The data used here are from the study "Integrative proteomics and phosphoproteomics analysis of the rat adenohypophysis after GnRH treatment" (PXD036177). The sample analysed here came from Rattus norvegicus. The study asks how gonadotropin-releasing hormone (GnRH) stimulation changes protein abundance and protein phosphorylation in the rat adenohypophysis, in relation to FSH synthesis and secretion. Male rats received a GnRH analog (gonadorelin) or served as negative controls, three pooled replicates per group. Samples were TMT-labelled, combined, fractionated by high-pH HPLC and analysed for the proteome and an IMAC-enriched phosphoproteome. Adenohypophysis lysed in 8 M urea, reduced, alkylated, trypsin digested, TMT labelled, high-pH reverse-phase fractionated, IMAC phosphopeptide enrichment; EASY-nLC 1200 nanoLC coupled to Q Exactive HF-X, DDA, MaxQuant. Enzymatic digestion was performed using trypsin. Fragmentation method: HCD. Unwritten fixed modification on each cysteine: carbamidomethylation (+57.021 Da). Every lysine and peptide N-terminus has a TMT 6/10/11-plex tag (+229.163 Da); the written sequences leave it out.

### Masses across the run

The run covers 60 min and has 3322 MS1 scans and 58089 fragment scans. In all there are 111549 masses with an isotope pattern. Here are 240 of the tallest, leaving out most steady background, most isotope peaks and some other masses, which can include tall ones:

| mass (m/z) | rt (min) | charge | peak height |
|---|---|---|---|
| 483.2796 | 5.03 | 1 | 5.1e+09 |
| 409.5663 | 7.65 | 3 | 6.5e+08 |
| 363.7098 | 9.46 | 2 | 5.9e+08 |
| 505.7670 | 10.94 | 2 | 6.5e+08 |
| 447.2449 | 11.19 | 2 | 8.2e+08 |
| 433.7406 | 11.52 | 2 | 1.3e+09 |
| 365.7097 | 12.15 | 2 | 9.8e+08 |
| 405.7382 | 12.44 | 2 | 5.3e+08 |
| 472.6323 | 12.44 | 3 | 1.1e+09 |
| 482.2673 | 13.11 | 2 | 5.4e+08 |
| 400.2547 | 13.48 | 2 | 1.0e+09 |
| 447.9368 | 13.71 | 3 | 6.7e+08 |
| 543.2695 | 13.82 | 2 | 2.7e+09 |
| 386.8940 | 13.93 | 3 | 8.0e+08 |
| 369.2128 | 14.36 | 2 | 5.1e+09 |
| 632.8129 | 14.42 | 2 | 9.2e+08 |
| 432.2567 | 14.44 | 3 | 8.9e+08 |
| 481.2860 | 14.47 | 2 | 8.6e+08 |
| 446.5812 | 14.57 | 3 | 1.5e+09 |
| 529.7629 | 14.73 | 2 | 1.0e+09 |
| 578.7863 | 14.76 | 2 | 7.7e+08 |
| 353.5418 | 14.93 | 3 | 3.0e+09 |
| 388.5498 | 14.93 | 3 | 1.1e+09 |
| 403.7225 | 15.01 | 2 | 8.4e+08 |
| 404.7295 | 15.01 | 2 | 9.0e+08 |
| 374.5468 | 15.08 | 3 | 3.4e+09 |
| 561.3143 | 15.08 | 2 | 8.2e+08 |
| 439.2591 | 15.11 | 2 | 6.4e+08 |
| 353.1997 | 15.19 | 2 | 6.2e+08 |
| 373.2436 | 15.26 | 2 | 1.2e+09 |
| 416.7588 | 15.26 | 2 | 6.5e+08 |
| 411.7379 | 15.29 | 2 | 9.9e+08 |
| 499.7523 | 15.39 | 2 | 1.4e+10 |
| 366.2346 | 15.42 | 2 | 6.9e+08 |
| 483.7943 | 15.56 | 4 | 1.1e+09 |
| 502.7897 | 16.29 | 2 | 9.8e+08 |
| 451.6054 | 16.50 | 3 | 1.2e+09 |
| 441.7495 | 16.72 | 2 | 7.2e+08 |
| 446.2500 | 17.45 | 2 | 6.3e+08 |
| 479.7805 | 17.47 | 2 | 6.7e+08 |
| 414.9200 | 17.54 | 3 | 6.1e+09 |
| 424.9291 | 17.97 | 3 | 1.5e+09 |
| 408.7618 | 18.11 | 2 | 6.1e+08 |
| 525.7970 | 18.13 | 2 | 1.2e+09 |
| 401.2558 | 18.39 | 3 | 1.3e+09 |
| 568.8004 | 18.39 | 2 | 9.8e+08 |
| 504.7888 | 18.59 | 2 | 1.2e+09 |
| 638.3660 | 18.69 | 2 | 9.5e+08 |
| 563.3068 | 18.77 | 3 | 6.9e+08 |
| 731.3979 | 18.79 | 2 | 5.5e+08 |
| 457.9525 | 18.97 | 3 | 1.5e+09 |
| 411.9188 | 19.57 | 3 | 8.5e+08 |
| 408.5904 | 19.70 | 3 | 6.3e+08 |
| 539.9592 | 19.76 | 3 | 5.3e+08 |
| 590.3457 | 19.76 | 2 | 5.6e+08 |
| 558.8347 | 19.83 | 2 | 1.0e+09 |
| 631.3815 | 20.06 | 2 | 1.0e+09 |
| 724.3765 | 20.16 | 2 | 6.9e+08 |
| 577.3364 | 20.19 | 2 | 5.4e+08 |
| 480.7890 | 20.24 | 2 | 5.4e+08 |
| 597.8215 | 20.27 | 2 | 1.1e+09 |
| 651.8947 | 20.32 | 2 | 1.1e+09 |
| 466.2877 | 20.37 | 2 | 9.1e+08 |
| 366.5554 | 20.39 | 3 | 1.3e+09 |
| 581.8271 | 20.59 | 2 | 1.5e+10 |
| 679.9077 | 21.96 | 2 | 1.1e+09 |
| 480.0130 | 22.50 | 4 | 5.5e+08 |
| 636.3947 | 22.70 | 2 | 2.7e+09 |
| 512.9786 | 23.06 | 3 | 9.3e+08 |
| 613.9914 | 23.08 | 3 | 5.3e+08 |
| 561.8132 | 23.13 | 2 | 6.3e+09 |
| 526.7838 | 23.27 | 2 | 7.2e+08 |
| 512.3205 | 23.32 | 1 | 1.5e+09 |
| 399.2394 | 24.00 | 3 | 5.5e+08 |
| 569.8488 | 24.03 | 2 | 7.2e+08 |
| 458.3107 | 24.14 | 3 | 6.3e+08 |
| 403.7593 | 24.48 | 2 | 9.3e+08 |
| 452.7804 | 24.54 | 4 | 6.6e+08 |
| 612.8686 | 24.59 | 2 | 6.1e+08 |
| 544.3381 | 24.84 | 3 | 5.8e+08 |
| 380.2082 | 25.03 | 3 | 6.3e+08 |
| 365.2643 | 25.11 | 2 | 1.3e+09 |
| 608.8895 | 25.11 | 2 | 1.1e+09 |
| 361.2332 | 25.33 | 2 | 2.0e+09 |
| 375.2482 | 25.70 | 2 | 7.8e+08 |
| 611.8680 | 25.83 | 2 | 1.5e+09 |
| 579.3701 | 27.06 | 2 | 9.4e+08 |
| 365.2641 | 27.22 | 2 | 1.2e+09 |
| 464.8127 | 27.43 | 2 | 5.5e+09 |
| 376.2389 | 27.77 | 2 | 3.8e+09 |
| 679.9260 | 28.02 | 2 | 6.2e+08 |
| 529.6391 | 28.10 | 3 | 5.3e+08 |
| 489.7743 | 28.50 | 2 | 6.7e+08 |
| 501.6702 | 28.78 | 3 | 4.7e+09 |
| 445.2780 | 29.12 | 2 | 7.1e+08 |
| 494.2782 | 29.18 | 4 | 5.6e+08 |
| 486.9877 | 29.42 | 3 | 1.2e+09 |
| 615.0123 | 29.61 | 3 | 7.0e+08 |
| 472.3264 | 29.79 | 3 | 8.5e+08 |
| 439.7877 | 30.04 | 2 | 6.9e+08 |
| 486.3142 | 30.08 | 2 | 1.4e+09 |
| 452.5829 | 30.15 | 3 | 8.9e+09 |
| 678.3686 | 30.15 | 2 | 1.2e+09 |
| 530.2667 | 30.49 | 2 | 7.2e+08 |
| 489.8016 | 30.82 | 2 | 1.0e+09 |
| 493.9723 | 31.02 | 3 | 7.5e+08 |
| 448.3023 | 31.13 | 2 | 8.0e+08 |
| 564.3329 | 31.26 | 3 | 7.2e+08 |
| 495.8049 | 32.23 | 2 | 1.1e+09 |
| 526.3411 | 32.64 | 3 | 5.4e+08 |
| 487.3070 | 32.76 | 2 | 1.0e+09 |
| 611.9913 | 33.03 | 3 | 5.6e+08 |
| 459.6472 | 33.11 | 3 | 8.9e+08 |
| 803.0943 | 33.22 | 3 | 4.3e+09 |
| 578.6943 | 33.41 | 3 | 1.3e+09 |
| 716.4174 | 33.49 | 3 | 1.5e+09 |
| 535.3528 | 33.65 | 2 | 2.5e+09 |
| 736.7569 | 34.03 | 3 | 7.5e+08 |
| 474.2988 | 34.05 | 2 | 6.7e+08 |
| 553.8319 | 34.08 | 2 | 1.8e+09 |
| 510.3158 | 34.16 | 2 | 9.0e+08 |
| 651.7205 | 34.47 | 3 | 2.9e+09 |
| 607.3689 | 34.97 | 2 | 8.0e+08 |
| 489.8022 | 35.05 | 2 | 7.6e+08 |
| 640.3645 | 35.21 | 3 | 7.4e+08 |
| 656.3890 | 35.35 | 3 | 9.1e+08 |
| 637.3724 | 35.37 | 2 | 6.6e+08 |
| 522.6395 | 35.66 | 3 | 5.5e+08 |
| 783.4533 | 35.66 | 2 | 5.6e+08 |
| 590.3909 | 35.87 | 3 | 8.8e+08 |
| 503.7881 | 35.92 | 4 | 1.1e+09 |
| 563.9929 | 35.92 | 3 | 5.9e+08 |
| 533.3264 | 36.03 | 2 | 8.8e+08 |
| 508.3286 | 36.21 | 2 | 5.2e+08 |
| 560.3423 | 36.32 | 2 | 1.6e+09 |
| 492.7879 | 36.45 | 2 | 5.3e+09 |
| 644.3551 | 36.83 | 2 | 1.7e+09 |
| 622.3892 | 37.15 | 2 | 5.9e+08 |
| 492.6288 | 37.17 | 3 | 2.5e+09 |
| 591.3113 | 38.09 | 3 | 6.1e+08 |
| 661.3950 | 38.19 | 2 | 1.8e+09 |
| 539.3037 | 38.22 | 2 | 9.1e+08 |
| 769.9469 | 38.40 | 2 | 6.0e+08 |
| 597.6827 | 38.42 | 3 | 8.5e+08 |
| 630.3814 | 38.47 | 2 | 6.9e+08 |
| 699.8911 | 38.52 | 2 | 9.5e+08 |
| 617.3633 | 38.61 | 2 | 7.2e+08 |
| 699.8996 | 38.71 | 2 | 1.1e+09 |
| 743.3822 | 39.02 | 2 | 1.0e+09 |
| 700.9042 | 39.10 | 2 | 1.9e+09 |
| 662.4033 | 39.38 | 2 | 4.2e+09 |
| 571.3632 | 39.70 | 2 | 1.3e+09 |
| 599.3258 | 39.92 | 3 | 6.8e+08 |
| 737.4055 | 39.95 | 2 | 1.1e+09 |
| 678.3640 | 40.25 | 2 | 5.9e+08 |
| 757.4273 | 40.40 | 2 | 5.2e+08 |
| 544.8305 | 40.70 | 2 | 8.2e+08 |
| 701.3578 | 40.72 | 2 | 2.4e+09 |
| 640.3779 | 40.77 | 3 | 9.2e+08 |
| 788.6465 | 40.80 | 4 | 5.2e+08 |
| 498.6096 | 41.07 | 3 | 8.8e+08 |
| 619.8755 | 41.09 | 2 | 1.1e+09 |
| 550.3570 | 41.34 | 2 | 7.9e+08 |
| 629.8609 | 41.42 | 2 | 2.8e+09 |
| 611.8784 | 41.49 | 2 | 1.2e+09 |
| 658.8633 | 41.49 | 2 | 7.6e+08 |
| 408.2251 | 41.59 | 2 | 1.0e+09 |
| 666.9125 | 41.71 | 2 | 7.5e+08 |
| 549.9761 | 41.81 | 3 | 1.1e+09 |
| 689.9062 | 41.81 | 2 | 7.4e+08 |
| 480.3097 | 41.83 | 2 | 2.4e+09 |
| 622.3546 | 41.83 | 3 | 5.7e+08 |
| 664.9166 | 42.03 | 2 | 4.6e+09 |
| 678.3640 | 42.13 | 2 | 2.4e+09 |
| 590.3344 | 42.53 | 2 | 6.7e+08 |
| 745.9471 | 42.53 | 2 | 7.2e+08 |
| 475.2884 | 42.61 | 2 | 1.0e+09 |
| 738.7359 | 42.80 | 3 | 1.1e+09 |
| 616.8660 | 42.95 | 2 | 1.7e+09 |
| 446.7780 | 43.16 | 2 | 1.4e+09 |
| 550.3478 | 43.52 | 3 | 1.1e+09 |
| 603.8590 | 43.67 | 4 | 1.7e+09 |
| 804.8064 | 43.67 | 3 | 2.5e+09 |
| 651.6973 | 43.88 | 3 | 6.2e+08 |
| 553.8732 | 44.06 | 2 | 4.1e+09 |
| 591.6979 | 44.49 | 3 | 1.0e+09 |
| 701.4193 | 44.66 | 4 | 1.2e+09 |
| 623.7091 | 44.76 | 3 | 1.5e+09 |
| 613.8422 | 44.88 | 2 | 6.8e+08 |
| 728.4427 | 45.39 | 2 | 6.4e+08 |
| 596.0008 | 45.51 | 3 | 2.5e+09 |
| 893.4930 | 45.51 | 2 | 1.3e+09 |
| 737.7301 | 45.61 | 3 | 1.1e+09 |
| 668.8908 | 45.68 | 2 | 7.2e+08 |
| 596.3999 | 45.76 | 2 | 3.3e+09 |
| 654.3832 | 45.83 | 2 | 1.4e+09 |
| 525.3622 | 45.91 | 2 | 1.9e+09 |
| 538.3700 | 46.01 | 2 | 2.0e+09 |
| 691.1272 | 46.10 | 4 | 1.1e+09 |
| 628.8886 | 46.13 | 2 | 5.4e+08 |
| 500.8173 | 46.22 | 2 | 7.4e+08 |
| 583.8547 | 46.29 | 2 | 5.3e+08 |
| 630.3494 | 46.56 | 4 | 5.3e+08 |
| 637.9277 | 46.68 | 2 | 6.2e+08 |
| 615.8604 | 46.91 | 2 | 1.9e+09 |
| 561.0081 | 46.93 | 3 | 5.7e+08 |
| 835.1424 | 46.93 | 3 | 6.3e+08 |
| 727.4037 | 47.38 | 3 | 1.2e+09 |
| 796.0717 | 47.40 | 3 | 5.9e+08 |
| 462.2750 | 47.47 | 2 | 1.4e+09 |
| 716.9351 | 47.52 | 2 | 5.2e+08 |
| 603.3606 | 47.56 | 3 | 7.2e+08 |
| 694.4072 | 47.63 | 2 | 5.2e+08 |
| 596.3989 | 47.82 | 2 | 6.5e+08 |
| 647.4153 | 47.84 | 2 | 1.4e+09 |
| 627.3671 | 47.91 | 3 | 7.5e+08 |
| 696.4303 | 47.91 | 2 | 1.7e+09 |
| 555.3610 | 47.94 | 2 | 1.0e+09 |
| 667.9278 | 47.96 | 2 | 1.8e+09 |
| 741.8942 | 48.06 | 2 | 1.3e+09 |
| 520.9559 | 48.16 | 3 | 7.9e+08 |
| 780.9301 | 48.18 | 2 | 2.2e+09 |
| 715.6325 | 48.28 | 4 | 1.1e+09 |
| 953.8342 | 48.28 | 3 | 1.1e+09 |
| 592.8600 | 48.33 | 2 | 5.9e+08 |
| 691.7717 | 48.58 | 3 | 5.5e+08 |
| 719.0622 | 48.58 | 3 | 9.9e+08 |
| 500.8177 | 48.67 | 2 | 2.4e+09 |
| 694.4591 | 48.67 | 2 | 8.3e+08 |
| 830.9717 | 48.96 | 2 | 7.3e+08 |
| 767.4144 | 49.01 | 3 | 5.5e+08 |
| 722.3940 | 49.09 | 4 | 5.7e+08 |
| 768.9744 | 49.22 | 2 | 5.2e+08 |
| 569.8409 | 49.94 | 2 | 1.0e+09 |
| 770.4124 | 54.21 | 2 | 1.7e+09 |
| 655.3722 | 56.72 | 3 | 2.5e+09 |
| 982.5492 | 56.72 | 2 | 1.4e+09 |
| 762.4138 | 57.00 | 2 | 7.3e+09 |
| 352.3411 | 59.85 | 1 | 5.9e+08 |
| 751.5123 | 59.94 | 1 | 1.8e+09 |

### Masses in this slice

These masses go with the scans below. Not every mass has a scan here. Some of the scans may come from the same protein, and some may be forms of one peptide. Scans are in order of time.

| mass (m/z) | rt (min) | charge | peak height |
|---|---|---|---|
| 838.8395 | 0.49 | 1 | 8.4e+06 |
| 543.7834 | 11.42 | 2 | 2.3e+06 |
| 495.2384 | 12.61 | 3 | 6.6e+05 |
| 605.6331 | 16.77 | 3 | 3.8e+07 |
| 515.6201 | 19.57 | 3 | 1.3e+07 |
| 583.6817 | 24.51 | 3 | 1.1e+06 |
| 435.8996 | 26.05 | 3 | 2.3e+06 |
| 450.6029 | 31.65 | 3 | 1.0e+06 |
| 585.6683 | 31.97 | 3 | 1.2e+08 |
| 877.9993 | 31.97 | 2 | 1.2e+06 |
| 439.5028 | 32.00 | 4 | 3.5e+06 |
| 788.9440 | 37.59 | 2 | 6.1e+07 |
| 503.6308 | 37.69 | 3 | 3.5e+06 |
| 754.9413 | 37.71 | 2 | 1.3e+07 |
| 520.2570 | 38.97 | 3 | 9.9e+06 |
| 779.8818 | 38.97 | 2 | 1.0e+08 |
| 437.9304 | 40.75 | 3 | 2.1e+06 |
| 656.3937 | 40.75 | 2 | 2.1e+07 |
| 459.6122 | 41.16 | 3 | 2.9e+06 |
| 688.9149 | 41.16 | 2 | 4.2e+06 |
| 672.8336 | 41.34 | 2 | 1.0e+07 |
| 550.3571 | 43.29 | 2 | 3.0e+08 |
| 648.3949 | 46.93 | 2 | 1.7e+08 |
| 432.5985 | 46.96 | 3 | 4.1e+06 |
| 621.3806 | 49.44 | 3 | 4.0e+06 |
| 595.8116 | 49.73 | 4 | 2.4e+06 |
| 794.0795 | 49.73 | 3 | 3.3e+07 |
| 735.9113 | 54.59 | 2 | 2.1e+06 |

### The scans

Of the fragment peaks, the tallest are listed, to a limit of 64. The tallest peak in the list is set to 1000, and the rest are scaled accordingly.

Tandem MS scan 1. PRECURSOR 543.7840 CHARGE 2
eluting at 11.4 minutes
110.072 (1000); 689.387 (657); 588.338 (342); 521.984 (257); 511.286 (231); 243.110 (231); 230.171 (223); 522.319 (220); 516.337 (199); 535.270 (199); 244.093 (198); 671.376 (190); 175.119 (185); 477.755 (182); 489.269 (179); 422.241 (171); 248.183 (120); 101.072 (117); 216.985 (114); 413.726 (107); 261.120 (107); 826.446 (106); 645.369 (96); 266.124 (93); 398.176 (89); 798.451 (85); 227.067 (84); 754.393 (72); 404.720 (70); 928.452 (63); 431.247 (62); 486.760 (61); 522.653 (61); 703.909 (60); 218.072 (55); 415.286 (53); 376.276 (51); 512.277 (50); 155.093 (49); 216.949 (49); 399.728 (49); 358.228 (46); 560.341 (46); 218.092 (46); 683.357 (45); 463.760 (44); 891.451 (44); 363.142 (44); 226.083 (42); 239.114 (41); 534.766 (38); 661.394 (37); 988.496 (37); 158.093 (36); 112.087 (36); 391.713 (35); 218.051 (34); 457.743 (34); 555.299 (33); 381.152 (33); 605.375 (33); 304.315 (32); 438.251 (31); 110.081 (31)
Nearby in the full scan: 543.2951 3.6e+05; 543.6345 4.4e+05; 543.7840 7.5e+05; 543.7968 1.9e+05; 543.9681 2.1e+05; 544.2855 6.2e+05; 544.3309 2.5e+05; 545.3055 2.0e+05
Top hit: GAMVTHQN
How sure: 0.99
Source protein: Long-chain-fatty-acid--CoA ligase 1 (Acsl1, P18163)
Matched peaks:
* 101.07 = immonium Q
* 110.07 = immonium H
* 230.17 = cleaved tag
* 239.11 = int(TH)
* 243.11 = y2-H2O
* 244.09 = y2-NH3
* 261.12 = y2
* 266.12 = int(HQ)
* 358.23 = b2
* 381.15 = y3-NH3
* 398.18 = y3
* 404.72 = b6-H2O^2+
* 413.73 = b6^2+
* 477.76 = b7^2+
* 489.27 = b3
* 535.27 = precursor-NH3^2+
* 560.34 = a4
* 588.34 = b4
* 661.39 = a5
* 671.38 = b5-H2O
* 689.39 = b5
* 798.45 = a6
* 826.45 = b6

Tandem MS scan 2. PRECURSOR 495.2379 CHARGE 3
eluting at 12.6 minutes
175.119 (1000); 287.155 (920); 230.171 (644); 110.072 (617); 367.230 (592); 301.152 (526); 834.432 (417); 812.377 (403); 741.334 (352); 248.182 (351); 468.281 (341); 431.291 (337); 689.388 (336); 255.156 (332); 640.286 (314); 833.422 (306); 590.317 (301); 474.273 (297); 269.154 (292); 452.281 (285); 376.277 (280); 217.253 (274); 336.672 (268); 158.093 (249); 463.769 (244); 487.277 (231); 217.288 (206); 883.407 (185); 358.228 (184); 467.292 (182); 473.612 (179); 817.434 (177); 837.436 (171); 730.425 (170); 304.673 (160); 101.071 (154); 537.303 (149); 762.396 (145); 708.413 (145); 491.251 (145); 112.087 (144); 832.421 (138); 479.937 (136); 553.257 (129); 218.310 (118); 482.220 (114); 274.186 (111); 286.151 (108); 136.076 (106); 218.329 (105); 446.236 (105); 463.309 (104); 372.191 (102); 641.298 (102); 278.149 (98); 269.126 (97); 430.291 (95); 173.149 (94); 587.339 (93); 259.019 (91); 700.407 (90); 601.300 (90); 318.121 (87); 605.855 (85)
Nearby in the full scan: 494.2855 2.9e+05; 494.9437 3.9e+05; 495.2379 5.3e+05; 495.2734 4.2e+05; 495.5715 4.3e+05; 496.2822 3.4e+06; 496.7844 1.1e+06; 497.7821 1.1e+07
Top hit: M[Oxidation]SHAATSAFCR
How sure: 0.99
Source protein: Disco-interacting protein 2 homolog C (Dip2c, D3ZZB0)
Matched peaks:
* 110.07 = immonium H
* 112.09 = immonium R-NH3
* 158.09 = y1-NH3
* 175.12 = y1
* 230.17 = cleaved tag
* 301.15 = b3^2+
* 318.12 = y2-NH3
* 336.67 = b4^2+
* 372.19 = b5^2+
* 482.22 = y3
* 537.30 = b3-CH4SO
* 553.26 = y4
* 601.30 = b3
* 640.29 = y5
* 741.33 = y6
* 812.38 = y7
* 883.41 = y8

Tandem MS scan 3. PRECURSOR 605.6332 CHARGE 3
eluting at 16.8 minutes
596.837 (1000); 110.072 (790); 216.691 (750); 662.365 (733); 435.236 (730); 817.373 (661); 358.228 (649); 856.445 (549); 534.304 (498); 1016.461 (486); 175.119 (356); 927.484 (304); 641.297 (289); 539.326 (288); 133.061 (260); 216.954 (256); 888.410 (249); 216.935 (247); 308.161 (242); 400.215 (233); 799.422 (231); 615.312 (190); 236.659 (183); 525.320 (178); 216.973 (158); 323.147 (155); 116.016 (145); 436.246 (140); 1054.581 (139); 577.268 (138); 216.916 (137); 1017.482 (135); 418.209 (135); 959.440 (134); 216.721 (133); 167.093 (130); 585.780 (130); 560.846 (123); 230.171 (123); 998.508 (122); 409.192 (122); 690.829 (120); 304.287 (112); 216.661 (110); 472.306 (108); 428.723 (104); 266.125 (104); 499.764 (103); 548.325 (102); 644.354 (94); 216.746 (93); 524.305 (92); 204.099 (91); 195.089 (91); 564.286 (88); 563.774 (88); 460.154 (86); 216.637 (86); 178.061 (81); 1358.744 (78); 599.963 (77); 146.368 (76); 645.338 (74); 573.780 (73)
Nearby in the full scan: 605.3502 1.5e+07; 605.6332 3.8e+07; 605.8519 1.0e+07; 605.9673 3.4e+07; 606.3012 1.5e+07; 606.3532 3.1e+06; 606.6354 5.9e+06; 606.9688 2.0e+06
Top hit: GAPCSDAAGHQVPYR
How sure: 0.99
Source protein: Di-N-acetylchitobiase (Ctbs, Q01460)
Matched peaks:
* 110.07 = immonium H
* 167.09 = int(GH-CO)
* 175.12 = y1
* 195.09 = int(GH)
* 230.17 = cleaved tag
* 266.13 = int(HQ)
* 323.15 = int(GHQ)
* 358.23 = b2
* 400.22 = y6^2+
* 418.21 = y3-NH3
* 428.72 = y7^2+
* 435.24 = y3
* 460.15 = int(PCSD)
* 499.76 = y9^2+
* 534.30 = y4
* 577.27 = b10^2+
* 599.96 = precursor-NH3^3+
* 615.31 = b4
* 641.30 = b11^2+
* 645.34 = y5-NH3
* 662.37 = y5
* 690.83 = b12^2+
* 799.42 = y6
* 817.37 = b6
* 856.45 = y7
* 888.41 = b7
* 927.48 = y8
* 959.44 = b8
* 998.51 = y9
* 1016.46 = b9

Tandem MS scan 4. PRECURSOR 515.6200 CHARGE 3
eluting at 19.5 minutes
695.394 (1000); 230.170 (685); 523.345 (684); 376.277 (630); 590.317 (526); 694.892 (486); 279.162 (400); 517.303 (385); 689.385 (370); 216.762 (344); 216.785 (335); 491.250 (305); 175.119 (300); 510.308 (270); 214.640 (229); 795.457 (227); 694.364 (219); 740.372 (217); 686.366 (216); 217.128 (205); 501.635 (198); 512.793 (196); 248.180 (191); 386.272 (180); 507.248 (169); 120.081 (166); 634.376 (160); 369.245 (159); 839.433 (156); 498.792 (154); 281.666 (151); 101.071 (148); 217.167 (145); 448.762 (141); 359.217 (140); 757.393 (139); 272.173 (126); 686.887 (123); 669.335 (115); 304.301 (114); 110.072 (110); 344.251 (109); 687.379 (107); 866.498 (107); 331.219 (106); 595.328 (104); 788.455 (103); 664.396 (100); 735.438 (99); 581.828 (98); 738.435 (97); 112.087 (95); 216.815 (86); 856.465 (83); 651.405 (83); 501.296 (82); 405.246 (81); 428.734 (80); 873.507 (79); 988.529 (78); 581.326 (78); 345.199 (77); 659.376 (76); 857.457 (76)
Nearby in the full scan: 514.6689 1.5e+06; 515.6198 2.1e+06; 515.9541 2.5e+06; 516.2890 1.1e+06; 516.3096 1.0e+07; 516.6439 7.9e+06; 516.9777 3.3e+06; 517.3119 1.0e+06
Top hit: TCVVVAEERPR
How sure: 0.99
Source protein: Disco-interacting protein 2 homolog C (Dip2c, D3ZZB0)
Matched peaks:
* 112.09 = immonium R-NH3
* 175.12 = y1
* 214.64 = y3^2+
* 230.17 = cleaved tag
* 272.17 = y2
* 279.16 = y4^2+
* 331.22 = b1
* 428.73 = y7^2+
* 491.25 = b2
* 590.32 = b3
* 669.34 = y5-NH3
* 689.39 = b4
* 740.37 = y6-NH3
* 757.39 = y6
* 788.46 = b5
* 839.43 = y7-NH3
* 856.47 = y7
* 988.53 = b7

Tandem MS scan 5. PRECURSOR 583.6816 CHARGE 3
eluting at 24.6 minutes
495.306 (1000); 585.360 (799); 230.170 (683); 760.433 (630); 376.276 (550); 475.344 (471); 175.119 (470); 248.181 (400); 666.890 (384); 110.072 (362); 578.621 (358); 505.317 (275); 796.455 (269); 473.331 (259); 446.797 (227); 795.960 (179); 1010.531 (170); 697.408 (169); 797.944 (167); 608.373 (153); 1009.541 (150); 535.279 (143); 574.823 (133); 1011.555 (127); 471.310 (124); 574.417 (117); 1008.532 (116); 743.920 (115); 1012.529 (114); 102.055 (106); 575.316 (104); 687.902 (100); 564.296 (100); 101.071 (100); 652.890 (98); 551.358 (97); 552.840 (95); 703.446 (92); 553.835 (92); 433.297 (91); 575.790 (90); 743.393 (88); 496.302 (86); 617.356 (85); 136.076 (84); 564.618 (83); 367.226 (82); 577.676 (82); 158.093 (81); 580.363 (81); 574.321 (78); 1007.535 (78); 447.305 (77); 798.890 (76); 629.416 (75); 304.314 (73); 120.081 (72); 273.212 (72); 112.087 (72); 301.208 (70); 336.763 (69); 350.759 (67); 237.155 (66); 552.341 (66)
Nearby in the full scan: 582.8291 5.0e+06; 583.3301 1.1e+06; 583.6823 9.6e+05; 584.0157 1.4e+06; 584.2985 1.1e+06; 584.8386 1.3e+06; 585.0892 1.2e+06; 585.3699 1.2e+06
Top hit: KLSSN[Deamidated]AVSQVTR
How sure: 0.35
Competing matches: anything else [0.65]
Source protein: RNA helicase (Ddx50, D3ZG48), if the peptide is right
Matched peaks:
* 101.07 = immonium Q
* 112.09 = immonium R-NH3
* 158.09 = y1-NH3
* 175.12 = y1
* 230.17 = cleaved tag
* 350.76 = b2^2+
* 495.31 = b5^2+
* 577.68 = precursor-H2O^3+
* 580.36 = b7^2+
* 687.90 = b9^2+
* 760.43 = y7

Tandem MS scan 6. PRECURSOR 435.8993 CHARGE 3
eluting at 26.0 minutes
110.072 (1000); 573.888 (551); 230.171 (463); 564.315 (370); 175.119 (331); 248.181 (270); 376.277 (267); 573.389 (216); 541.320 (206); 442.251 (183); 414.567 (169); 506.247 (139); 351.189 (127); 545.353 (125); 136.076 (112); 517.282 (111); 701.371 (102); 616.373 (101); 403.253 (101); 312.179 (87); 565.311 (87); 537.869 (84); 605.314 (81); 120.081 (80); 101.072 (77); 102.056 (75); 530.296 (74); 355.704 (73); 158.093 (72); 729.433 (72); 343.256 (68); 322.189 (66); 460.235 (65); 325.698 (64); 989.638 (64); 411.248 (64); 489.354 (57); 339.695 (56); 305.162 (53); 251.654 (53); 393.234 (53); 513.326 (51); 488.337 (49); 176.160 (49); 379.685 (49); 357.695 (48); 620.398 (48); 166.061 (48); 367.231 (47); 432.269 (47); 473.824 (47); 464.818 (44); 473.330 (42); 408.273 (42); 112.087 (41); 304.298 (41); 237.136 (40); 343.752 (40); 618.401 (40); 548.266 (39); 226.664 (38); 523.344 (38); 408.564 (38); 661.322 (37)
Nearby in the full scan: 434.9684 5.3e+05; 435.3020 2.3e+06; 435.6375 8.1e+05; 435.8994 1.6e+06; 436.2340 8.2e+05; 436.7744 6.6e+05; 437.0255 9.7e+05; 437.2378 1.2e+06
Top hit: M[Oxidation]EVHELFR
How sure: 0.99
Source protein: Long-chain-fatty-acid--CoA ligase 1 (Acsl1, P18163)
Matched peaks:
* 102.06 = immonium E
* 110.07 = immonium H
* 112.09 = immonium R-NH3
* 120.08 = immonium F
* 158.09 = y1-NH3
* 175.12 = y1
* 230.17 = cleaved tag
* 305.16 = y2-NH3
* 322.19 = y2
* 351.19 = y5^2+
* 414.57 = precursor-CH4SO^3+
* 442.25 = b2-CH4SO
* 506.25 = b2
* 541.32 = b3-CH4SO
* 564.32 = y4
* 605.31 = b3
* 701.37 = y5

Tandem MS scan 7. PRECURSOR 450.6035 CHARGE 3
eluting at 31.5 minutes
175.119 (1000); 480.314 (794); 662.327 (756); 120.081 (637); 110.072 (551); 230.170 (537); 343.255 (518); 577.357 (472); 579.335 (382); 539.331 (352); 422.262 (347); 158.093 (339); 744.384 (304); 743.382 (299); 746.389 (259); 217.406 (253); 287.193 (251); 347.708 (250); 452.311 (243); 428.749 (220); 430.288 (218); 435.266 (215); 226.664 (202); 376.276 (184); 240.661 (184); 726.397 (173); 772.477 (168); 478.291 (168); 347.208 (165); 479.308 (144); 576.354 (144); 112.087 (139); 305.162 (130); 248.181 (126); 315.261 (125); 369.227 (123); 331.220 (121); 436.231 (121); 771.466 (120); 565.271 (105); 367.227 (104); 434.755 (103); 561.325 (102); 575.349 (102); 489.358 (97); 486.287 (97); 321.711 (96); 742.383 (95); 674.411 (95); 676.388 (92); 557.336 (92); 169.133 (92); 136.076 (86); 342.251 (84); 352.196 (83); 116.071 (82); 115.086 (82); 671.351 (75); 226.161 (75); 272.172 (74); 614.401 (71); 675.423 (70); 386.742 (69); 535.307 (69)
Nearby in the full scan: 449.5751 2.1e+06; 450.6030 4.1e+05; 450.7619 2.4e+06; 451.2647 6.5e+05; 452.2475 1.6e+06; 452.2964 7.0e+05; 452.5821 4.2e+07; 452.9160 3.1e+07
Top hit: TVFPHGLPPR
How sure: 0.99
Source protein: Small ribosomal subunit protein mS29 (Dap3, A0A0G2K264)
Matched peaks:
* 110.07 = immonium H
* 112.09 = immonium R-NH3
* 120.08 = immonium F
* 158.09 = y1-NH3
* 175.12 = y1
* 230.17 = cleaved tag
* 272.17 = y2
* 331.22 = b1
* 352.20 = y3-NH3
* 369.23 = y3
* 430.29 = b2
* 434.76 = b6^2+
* 539.33 = y5
* 577.36 = b3
* 579.34 = b9-H2O^2+
* 674.41 = b4
* 676.39 = y6

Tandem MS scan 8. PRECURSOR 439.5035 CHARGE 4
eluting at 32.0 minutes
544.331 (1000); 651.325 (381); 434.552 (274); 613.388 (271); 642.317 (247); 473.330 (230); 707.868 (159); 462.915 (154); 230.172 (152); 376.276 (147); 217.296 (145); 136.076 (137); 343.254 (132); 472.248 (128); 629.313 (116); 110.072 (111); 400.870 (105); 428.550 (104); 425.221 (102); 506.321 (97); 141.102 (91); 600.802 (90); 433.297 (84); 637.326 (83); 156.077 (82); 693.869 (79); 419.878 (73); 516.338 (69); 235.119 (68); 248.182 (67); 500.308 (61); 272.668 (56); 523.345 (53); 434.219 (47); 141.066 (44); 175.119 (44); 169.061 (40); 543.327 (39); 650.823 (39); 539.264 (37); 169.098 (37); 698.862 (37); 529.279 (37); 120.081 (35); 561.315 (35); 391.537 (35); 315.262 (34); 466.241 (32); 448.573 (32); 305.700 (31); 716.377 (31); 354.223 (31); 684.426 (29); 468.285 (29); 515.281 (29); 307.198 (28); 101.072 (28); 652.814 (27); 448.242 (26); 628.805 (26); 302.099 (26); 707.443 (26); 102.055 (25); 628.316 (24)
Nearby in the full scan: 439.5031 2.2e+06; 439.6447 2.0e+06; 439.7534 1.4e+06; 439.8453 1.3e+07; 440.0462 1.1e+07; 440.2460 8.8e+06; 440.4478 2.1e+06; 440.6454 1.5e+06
Top hit: IYQGEDLPHPK
How sure: 0.99
Source protein: Atlastin-3 (Atl3, Q0ZHH6)
Matched peaks:
* 101.07 = immonium Q
* 102.06 = immonium E
* 110.07 = immonium H
* 136.08 = immonium Y
* 230.17 = cleaved tag
* 305.70 = y3^2+
* 315.26 = a1
* 343.25 = b1
* 354.22 = y4^2+
* 376.28 = y1
* 468.29 = y6^2+
* 473.33 = y2
* 506.32 = b2
* 561.32 = y8^2+
* 707.44 = y4

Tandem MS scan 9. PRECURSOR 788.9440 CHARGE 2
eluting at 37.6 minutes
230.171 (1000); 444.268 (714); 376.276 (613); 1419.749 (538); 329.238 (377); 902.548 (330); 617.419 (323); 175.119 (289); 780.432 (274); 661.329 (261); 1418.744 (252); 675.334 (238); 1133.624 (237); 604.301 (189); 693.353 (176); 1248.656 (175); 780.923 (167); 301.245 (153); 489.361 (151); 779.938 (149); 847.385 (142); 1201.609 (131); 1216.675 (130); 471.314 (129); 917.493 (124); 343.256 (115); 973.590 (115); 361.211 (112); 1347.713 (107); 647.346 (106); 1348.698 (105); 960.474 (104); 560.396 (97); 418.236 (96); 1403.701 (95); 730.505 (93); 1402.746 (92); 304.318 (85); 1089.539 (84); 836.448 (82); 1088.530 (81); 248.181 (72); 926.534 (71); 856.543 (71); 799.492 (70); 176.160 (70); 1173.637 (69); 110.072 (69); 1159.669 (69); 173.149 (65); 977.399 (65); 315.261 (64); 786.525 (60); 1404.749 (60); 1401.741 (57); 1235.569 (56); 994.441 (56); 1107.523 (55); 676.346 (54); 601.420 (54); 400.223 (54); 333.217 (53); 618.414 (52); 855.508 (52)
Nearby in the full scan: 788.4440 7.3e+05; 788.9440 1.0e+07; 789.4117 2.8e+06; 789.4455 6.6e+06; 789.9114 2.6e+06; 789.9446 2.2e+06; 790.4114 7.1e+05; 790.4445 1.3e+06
Top hit: VDCAN[Deamidated]GIGALK
How sure: 0.90
Source protein: Phosphoacetylglucosamine mutase (Pgm3, A6I1U8)
Matched peaks:
* 230.17 = cleaved tag
* 301.25 = a1
* 329.24 = b1
* 376.28 = y1
* 444.27 = b2
* 489.36 = y2
* 560.40 = y3
* 604.30 = b3
* 617.42 = y4
* 675.33 = b4
* 730.51 = y5
* 779.94 = precursor-H2O^2+
* 780.43 = precursor-NH3^2+
* 847.39 = b6
* 902.55 = y7
* 960.47 = b7
* 973.59 = y8
* 1088.53 = b9
* 1089.54 = b9 13C
* 1133.62 = y9
* 1201.61 = b10
* 1248.66 = y10

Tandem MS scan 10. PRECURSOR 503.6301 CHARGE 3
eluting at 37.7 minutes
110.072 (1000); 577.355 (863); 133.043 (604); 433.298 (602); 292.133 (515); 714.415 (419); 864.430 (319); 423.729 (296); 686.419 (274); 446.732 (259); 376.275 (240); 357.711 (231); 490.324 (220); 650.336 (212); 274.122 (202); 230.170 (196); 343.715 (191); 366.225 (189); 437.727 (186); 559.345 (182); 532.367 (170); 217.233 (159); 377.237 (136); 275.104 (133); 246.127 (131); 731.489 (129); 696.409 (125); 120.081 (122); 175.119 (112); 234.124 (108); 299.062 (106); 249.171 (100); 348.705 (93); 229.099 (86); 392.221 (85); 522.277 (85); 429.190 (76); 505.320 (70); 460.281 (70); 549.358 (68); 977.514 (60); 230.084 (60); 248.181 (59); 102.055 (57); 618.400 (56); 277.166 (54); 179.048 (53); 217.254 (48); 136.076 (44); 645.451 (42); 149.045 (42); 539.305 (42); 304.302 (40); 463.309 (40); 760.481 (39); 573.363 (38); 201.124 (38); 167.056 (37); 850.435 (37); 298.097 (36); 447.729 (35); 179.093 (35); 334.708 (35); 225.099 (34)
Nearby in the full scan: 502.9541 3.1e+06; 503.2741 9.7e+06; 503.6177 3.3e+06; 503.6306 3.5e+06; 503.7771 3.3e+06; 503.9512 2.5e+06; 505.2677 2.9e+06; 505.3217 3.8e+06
Top hit: YEQVDLVGK
How sure: 0.99
Source protein: RNA helicase (Ddx50, D3ZG48)
Matched peaks:
* 102.06 = immonium E
* 136.08 = immonium Y
* 230.17 = cleaved tag
* 376.28 = y1
* 433.30 = y2
* 522.28 = b2
* 532.37 = y3
* 645.45 = y4
* 650.34 = b3
* 760.48 = y5
* 864.43 = b5
* 977.51 = b6

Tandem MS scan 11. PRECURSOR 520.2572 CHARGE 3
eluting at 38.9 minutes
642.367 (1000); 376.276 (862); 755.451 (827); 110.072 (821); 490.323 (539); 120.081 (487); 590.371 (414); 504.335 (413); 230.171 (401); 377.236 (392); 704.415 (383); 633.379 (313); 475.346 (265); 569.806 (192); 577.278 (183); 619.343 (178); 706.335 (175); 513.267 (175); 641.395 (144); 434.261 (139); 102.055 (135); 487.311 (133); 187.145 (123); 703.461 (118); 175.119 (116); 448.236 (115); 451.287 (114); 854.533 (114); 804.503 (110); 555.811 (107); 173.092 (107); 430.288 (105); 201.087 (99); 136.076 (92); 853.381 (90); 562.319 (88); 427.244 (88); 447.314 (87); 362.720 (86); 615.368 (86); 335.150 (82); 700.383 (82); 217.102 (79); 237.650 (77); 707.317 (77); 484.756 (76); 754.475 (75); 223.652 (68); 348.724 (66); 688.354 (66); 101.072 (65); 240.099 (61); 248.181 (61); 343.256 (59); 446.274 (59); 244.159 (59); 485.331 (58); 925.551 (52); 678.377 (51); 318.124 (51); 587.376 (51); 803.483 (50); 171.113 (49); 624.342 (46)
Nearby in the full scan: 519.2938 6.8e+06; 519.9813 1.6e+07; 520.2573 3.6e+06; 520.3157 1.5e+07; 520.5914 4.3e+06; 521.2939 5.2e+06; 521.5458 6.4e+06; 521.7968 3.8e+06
Top hit: GFQGSFEELCR
How sure: 0.85
Competing matches: anything else [0.15]
Source protein: Long-chain-fatty-acid--CoA ligase 1 (Acsl1, P18163)
Matched peaks:
* 101.07 = immonium Q
* 102.06 = immonium E
* 120.08 = immonium F
* 175.12 = y1
* 230.17 = cleaved tag
* 318.12 = y2-NH3
* 335.15 = y2
* 434.26 = b2
* 448.24 = y3
* 562.32 = b3
* 577.28 = y4
* 619.34 = b4
* 853.38 = y6

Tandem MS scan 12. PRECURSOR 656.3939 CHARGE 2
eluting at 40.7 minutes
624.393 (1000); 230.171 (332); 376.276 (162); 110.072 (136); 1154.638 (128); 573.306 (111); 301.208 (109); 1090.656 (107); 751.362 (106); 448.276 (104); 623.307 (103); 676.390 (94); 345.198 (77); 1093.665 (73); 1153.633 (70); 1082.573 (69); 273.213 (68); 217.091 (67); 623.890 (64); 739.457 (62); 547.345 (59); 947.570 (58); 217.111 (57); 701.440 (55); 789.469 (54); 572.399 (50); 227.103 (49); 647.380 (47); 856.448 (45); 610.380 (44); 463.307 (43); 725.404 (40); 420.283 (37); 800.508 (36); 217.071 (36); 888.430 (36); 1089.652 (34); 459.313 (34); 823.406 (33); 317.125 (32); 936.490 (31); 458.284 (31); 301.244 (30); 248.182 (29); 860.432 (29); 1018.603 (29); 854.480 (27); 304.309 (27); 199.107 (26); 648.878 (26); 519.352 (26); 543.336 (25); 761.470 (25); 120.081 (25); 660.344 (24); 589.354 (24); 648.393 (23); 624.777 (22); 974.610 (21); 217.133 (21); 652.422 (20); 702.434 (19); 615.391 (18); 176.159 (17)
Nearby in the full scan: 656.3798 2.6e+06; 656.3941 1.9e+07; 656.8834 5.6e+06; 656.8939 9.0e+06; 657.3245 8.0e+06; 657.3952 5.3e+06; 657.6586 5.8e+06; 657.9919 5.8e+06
Top hit: AFVELM[Oxidation]K
How sure: 0.99
Source protein: Phosphoacetylglucosamine mutase (Pgm3, A6I1U8)
Matched peaks:
* 120.08 = immonium F
* 230.17 = cleaved tag
* 273.21 = a1
* 301.21 = b1
* 376.28 = y1
* 420.28 = a2
* 448.28 = b2
* 459.31 = y2-CH4SO
* 519.35 = a3
* 547.35 = b3
* 572.40 = y3-CH4SO
* 624.39 = precursor-CH4SO^2+
* 647.38 = precursor-H2O^2+
* 648.39 = a4
* 676.39 = b4
* 701.44 = y4-CH4SO
* 789.47 = b5
* 800.51 = y5-CH4SO
Another precursor seems to contribute: DLDSYLK, charge 2, m/z 656.38; its peaks: b2 458.28, b3 573.31, y3 652.42, b4 660.34, y4 739.46, b5 823.41, y5 854.48, b6 936.49

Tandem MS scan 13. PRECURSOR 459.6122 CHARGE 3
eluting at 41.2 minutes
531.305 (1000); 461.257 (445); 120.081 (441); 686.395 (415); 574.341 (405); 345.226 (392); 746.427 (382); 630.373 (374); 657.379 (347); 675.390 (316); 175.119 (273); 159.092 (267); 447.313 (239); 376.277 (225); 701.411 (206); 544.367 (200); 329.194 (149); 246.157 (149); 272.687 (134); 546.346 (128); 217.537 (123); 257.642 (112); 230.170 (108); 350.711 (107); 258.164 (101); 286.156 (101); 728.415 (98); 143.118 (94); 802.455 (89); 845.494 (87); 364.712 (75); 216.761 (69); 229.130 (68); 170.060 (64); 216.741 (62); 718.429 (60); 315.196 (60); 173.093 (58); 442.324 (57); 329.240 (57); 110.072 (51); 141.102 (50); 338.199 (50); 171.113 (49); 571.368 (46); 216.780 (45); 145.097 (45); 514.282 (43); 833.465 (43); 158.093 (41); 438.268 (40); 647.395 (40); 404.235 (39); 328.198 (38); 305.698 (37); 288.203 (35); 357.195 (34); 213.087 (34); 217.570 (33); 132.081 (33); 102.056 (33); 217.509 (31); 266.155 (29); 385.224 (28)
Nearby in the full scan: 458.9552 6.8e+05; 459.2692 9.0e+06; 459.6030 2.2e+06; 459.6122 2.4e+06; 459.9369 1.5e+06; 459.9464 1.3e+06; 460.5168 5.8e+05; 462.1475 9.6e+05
Top hit: VIEDFPAK
How sure: 0.99
Source protein: Sphingomyelin phosphodiesterase 4 (Smpd4, A0A8I6B4V4)
Matched peaks:
* 102.06 = immonium E
* 120.08 = immonium F
* 230.17 = cleaved tag
* 272.69 = y3^2+
* 329.24 = b1
* 376.28 = y1
* 442.32 = b2
* 447.31 = y2
* 544.37 = y3
* 571.37 = b3
* 686.40 = b4
* 833.47 = b5
Another precursor seems to contribute: SSGLTAVWVAR, charge 3, m/z 459.27; its peaks: y1 175.12, y2 246.16, y3 345.23, b2 404.24, b3 461.26, y4 531.31, b4 574.34, y5 630.37, b5 675.39, y6 701.41, b6 746.43, y7 802.46, b7 845.49

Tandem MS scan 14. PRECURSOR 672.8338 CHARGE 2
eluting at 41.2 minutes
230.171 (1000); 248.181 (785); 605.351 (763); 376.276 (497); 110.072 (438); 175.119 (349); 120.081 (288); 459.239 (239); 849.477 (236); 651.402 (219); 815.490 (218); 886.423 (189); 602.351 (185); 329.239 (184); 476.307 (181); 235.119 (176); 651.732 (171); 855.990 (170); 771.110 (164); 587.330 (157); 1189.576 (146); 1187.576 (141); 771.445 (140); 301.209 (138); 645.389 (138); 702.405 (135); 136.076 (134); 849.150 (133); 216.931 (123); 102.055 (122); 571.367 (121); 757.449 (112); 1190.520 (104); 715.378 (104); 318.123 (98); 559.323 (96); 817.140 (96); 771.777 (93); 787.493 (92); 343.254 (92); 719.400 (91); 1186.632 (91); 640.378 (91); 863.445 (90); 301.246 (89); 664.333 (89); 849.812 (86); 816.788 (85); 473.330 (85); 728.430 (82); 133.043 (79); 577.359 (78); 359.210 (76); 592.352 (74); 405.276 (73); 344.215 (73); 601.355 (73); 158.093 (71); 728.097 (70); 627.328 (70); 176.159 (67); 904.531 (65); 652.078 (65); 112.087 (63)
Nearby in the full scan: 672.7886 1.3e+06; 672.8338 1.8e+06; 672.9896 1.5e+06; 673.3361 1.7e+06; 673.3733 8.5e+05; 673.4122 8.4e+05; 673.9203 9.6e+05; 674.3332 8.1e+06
Top hit: NDFLGSFCR
How sure: 0.90
Source protein: Sphingomyelin phosphodiesterase 4 (Smpd4, A0A8I6B4V4)
Matched peaks:
* 112.09 = immonium R-NH3
* 120.08 = immonium F
* 133.04 = immonium C(cam)
* 158.09 = y1-NH3
* 175.12 = y1
* 230.17 = cleaved tag
* 318.12 = y2-NH3
* 344.22 = b1
* 459.24 = b2
* 719.40 = b4
* 863.45 = b6
* 886.42 = y7

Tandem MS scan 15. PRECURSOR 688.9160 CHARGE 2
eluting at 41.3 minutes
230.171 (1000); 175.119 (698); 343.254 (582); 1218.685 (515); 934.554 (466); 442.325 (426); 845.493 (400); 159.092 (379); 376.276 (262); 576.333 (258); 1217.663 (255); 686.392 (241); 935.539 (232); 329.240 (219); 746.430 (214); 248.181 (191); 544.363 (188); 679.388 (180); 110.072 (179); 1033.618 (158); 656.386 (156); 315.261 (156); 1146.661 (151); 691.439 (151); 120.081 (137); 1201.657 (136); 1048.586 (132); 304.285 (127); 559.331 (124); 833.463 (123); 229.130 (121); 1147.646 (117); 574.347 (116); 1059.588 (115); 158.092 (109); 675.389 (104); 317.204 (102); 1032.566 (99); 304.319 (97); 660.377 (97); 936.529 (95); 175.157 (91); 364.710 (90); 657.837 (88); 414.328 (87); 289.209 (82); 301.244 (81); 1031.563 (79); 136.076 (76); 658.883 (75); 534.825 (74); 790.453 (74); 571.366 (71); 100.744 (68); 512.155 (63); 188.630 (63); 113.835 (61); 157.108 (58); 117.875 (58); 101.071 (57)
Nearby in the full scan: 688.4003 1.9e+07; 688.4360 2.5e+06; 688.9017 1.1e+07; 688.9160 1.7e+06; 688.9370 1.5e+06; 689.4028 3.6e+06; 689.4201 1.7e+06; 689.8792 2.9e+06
The same neutral mass as scan 13, at another charge and at about the same time. Recurring here: that scan's b1, b2, b3, b4, b5, y1 and y3.
Top hit: VIEDFPAK
How sure: 0.99
Source protein: Sphingomyelin phosphodiesterase 4 (Smpd4, A0A8I6B4V4)
Matched peaks:
* 120.08 = immonium F
* 230.17 = cleaved tag
* 301.24 = a1
* 329.24 = b1
* 376.28 = y1
* 414.33 = a2
* 442.33 = b2
* 544.36 = y3
* 571.37 = b3
* 686.39 = b4
* 691.44 = y4
* 833.46 = b5
* 1031.56 = y7-NH3
* 1032.57 = y7-NH3 13C
* 1048.59 = y7

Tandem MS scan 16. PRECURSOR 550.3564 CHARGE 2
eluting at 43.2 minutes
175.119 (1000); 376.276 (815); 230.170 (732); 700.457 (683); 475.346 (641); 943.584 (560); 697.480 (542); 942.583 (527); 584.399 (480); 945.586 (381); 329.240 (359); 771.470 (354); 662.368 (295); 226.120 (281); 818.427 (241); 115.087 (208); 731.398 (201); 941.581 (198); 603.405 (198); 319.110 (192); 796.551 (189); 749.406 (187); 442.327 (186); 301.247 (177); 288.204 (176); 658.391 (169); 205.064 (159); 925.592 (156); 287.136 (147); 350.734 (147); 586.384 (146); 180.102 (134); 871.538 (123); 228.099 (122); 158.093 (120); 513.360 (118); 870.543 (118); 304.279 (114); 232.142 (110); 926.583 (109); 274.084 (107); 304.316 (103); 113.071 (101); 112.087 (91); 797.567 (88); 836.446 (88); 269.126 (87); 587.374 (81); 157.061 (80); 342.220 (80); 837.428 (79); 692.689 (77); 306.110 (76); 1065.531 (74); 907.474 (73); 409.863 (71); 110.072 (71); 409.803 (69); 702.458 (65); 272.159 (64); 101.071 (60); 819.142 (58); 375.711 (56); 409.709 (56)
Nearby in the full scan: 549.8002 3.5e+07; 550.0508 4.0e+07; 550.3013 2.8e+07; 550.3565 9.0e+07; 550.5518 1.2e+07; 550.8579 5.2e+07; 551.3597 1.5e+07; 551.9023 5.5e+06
Top hit: VLAAIVER
How sure: 0.99
Source protein: Phosphoacetylglucosamine mutase (Pgm3, A6I1U8)
Matched peaks:
* 112.09 = immonium R-NH3
* 158.09 = y1-NH3
* 175.12 = y1
* 230.17 = cleaved tag
* 287.14 = y2-NH3
* 301.25 = a1
* 329.24 = b1
* 442.33 = b2
* 513.36 = b3
* 584.40 = b4
* 658.39 = y6
* 697.48 = b5
* 771.47 = y7
* 796.55 = b6
* 925.59 = b7
Another precursor seems to contribute: FGDLSSASAIM[Oxidation]GNPQVK, charge 4, m/z 549.80; its peaks: y1 376.28, y2 475.35, y3 603.41, b4 662.37, y4 700.46, b5 749.41, b7 907.47

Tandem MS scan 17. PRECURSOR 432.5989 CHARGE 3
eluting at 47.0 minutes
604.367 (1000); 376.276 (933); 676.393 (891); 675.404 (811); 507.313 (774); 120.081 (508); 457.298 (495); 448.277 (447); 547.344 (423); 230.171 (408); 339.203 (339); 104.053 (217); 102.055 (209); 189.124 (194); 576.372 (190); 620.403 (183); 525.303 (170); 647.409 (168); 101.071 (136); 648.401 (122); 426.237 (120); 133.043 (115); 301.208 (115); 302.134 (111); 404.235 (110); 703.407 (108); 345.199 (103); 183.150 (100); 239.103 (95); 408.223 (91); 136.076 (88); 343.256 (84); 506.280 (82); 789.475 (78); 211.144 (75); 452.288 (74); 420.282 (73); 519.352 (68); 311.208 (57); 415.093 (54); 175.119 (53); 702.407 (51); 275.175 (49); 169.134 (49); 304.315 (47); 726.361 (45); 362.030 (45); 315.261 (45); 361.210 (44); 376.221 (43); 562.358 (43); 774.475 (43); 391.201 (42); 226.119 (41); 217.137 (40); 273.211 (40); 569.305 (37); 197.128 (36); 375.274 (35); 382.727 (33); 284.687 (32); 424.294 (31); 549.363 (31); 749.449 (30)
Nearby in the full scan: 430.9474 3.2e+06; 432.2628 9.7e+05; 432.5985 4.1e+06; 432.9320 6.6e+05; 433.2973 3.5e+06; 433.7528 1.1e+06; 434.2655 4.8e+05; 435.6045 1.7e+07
Relative to scan 12, the neutral mass is about 16.00 Da lighter. The peaks in common include that scan's b1, b2, b3, b4, b5 and y1.
Top hit: AFVELMK
How sure: 0.99
Source protein: Phosphoacetylglucosamine mutase (Pgm3, A6I1U8)
Matched peaks:
* 102.06 = immonium E
* 104.05 = immonium M
* 120.08 = immonium F
* 230.17 = cleaved tag
* 273.21 = a1
* 301.21 = b1
* 376.28 = y1
* 420.28 = a2
* 448.28 = b2
* 507.31 = y2
* 519.35 = a3
* 547.34 = b3
* 620.40 = y3
* 676.39 = b4
* 749.45 = y4
* 789.48 = b5

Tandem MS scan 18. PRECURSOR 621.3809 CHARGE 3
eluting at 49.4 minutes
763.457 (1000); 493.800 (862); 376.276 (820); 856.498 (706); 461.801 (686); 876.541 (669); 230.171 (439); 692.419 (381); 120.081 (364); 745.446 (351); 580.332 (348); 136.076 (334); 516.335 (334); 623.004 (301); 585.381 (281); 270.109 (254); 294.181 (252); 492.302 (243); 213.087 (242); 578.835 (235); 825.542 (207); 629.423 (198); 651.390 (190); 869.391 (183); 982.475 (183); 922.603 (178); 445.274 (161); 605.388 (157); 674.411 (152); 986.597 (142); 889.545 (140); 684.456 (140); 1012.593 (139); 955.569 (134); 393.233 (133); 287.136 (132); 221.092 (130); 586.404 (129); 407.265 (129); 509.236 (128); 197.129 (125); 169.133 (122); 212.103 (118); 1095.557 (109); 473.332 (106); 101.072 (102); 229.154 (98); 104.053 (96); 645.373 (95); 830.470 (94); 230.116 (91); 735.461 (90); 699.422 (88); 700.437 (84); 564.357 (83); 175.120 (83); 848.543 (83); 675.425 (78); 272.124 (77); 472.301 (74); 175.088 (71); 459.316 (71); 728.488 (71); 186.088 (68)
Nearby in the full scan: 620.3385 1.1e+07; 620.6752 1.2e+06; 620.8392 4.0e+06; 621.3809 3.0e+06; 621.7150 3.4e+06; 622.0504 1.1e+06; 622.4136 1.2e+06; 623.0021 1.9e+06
Top hit: YVISAIPPVLGM[Oxidation]K
How sure: 0.99
Source protein: Amine oxidase [flavin-containing] B (Maob, P19643)
Matched peaks:
* 104.05 = immonium M
* 136.08 = immonium Y
* 169.13 = int(PV-CO)
* 197.13 = int(PV)
* 230.17 = cleaved tag
* 294.18 = int(PPV)
* 376.28 = y1
* 393.23 = b1
* 407.27 = int(IPPV)
* 445.27 = y6^2+
* 459.32 = y2-CH4SO
* 461.80 = y7-CH4SO^2+
* 492.30 = b2
* 493.80 = y7^2+
* 516.34 = y3-CH4SO
* 580.33 = y3
* 605.39 = b3
* 629.42 = y4-CH4SO
* 674.41 = b4-H2O
* 692.42 = b4
* 728.49 = y5-CH4SO
* 735.46 = y12^2+
* 745.45 = b5-H2O
* 763.46 = b5
* 825.54 = y6-CH4SO
* 848.54 = a6
* 876.54 = b6
* 889.55 = y6
* 986.60 = y7

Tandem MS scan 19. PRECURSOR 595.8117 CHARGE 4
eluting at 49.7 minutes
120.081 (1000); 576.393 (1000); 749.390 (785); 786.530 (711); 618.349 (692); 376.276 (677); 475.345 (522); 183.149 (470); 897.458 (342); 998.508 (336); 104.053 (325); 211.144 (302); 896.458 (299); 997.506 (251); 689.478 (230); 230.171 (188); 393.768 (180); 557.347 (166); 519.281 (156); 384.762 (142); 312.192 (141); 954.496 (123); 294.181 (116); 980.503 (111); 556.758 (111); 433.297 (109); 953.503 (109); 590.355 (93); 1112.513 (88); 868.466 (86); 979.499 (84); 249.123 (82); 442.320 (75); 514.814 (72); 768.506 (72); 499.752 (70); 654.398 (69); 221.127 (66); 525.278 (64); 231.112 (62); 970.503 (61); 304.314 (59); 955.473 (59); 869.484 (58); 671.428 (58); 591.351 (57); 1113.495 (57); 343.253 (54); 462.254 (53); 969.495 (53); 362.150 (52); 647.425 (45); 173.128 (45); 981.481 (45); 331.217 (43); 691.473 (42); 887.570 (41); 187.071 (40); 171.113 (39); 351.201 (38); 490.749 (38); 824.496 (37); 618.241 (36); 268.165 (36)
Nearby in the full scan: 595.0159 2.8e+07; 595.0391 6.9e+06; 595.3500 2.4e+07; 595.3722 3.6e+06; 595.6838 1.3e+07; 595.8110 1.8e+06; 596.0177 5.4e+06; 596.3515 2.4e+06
Top hit: LVDPLGEMLAPSWEEHATR
How sure: 0.90
Source protein: Phosphoacetylglucosamine mutase (Pgm3, A6I1U8)
Matched peaks:
* 104.05 = immonium M
* 230.17 = cleaved tag
* 343.25 = b1
* 442.32 = b2
* 556.76 = y9^2+
* 557.35 = b3
* 654.40 = b4
* 824.50 = b6
* 1112.51 = y9
Another precursor seems to contribute: TMGVMFTPLTVK, charge 3, m/z 595.02; its peaks: y1 376.28, b2 462.25, y2 475.35, b3 519.28, y3 576.39, b4 618.35, b5 749.39, y5 786.53, y6 887.57, b6 896.46, b7 997.51

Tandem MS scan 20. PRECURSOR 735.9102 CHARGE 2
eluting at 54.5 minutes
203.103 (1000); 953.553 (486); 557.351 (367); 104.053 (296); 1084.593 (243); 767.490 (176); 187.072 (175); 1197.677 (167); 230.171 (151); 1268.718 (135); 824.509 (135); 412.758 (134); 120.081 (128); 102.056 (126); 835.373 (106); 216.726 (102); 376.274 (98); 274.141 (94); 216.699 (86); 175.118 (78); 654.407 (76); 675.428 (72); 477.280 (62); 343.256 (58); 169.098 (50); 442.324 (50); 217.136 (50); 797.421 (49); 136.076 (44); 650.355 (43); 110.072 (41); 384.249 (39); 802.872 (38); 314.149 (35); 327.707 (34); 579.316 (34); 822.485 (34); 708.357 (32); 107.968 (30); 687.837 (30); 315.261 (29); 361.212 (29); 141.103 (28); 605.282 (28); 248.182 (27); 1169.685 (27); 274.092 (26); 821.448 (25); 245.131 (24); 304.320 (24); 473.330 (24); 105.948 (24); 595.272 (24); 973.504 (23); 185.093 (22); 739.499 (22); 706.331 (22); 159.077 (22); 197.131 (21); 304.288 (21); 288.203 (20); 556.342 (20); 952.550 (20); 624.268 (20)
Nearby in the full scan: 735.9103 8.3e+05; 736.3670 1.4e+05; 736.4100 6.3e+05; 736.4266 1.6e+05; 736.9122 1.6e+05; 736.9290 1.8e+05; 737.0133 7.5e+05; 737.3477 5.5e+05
Against scan 19, this peptide measures about 909.41 Da lighter. Shared peaks include that scan's b1, b2, b3, b4 and b6. Moved by the same mass: that scan's y9 to 203.10 (y2 here).
Top hit: LVDPLGEMLAPS
How sure: 0.99
Source protein: Phosphoacetylglucosamine mutase (Pgm3, A6I1U8)
Matched peaks:
* 102.06 = immonium E
* 104.05 = immonium M
* 141.10 = int(AP-CO)
* 159.08 = int(GE-CO)
* 169.10 = int(AP)
* 185.09 = y2-H2O
* 187.07 = int(GE)
* 203.10 = y2
* 217.14 = int(ML-CO)
* 230.17 = cleaved tag
* 245.13 = int(ML)
* 274.14 = y3
* 315.26 = a1
* 343.26 = b1
* 442.32 = b2
* 557.35 = b3
* 654.41 = b4
* 739.50 = a5
* 767.49 = b5
* 824.51 = b6
* 953.55 = b7
* 1084.59 = b8
* 1169.69 = a9
* 1197.68 = b9
* 1268.72 = b10

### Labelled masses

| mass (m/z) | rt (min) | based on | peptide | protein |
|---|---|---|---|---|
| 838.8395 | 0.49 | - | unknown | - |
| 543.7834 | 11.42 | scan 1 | GAMVTHQN | Acsl1 |
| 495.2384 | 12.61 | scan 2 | M[Oxidation]SHAATSAFCR | Dip2c |
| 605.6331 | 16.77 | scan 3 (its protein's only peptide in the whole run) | GAPCSDAAGHQVPYR | Ctbs (rests on one peptide) |
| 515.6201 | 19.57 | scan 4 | TCVVVAEERPR | Dip2c |
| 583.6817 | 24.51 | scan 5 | KLSSN[Deamidated]AVSQVTR (only a guess) | Ddx50, if the peptide is right |
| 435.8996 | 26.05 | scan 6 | M[Oxidation]EVHELFR | Acsl1 |
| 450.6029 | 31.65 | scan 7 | TVFPHGLPPR | Dap3 |
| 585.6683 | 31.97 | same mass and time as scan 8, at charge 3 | IYQGEDLPHPK | Atl3 |
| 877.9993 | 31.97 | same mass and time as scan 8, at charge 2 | IYQGEDLPHPK | Atl3 |
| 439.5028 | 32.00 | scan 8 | IYQGEDLPHPK | Atl3 |
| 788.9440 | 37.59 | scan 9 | VDCAN[Deamidated]GIGALK | Pgm3 |
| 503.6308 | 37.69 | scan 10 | YEQVDLVGK | Ddx50 |
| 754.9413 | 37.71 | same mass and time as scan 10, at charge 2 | YEQVDLVGK | Ddx50 |
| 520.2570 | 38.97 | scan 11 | GFQGSFEELCR | Acsl1 |
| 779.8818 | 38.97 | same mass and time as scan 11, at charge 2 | GFQGSFEELCR | Acsl1 |
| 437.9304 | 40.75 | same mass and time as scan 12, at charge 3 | AFVELM[Oxidation]K | Pgm3 |
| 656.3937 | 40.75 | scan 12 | AFVELM[Oxidation]K | Pgm3 |
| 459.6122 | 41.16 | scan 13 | VIEDFPAK | Smpd4 |
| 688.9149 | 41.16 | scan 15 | VIEDFPAK | Smpd4 |
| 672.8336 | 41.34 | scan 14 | NDFLGSFCR | Smpd4 |
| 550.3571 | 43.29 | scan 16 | VLAAIVER | Pgm3 |
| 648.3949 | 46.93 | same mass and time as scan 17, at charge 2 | AFVELMK | Pgm3 |
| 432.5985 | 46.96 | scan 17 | AFVELMK | Pgm3 |
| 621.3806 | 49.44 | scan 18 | YVISAIPPVLGM[Oxidation]K | Maob |
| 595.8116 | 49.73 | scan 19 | LVDPLGEMLAPSWEEHATR | Pgm3 |
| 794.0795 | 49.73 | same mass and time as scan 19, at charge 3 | LVDPLGEMLAPSWEEHATR | Pgm3 |
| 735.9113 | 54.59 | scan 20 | LVDPLGEMLAPS | Pgm3 |

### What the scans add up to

- Scans 1, 6 and 11: 3 peptides of Long-chain-fatty-acid--CoA ligase 1 (Acsl1, P18163). These scans cover residues 1-8, 286-293 and 617-627 of its 699 residues.
- Scans 2 and 4: 2 peptides of Disco-interacting protein 2 homolog C (Dip2c, D3ZZB0). These scans cover residues 1212-1222 and 1322-1332 of its 1616 residues.
- Scans 9, 12, 16, 17, 19 and 20: 5 peptides of Phosphoacetylglucosamine mutase (Pgm3, A6I1U8). These scans cover residues 75-93, 105-112, 190-196 and 210-220 of its 552 residues.
- Scans 13, 14 and 15: 2 peptides of Sphingomyelin phosphodiesterase 4 (Smpd4, A0A8I6B4V4). These scans cover residues 65-72 and 756-764 of its 853 residues.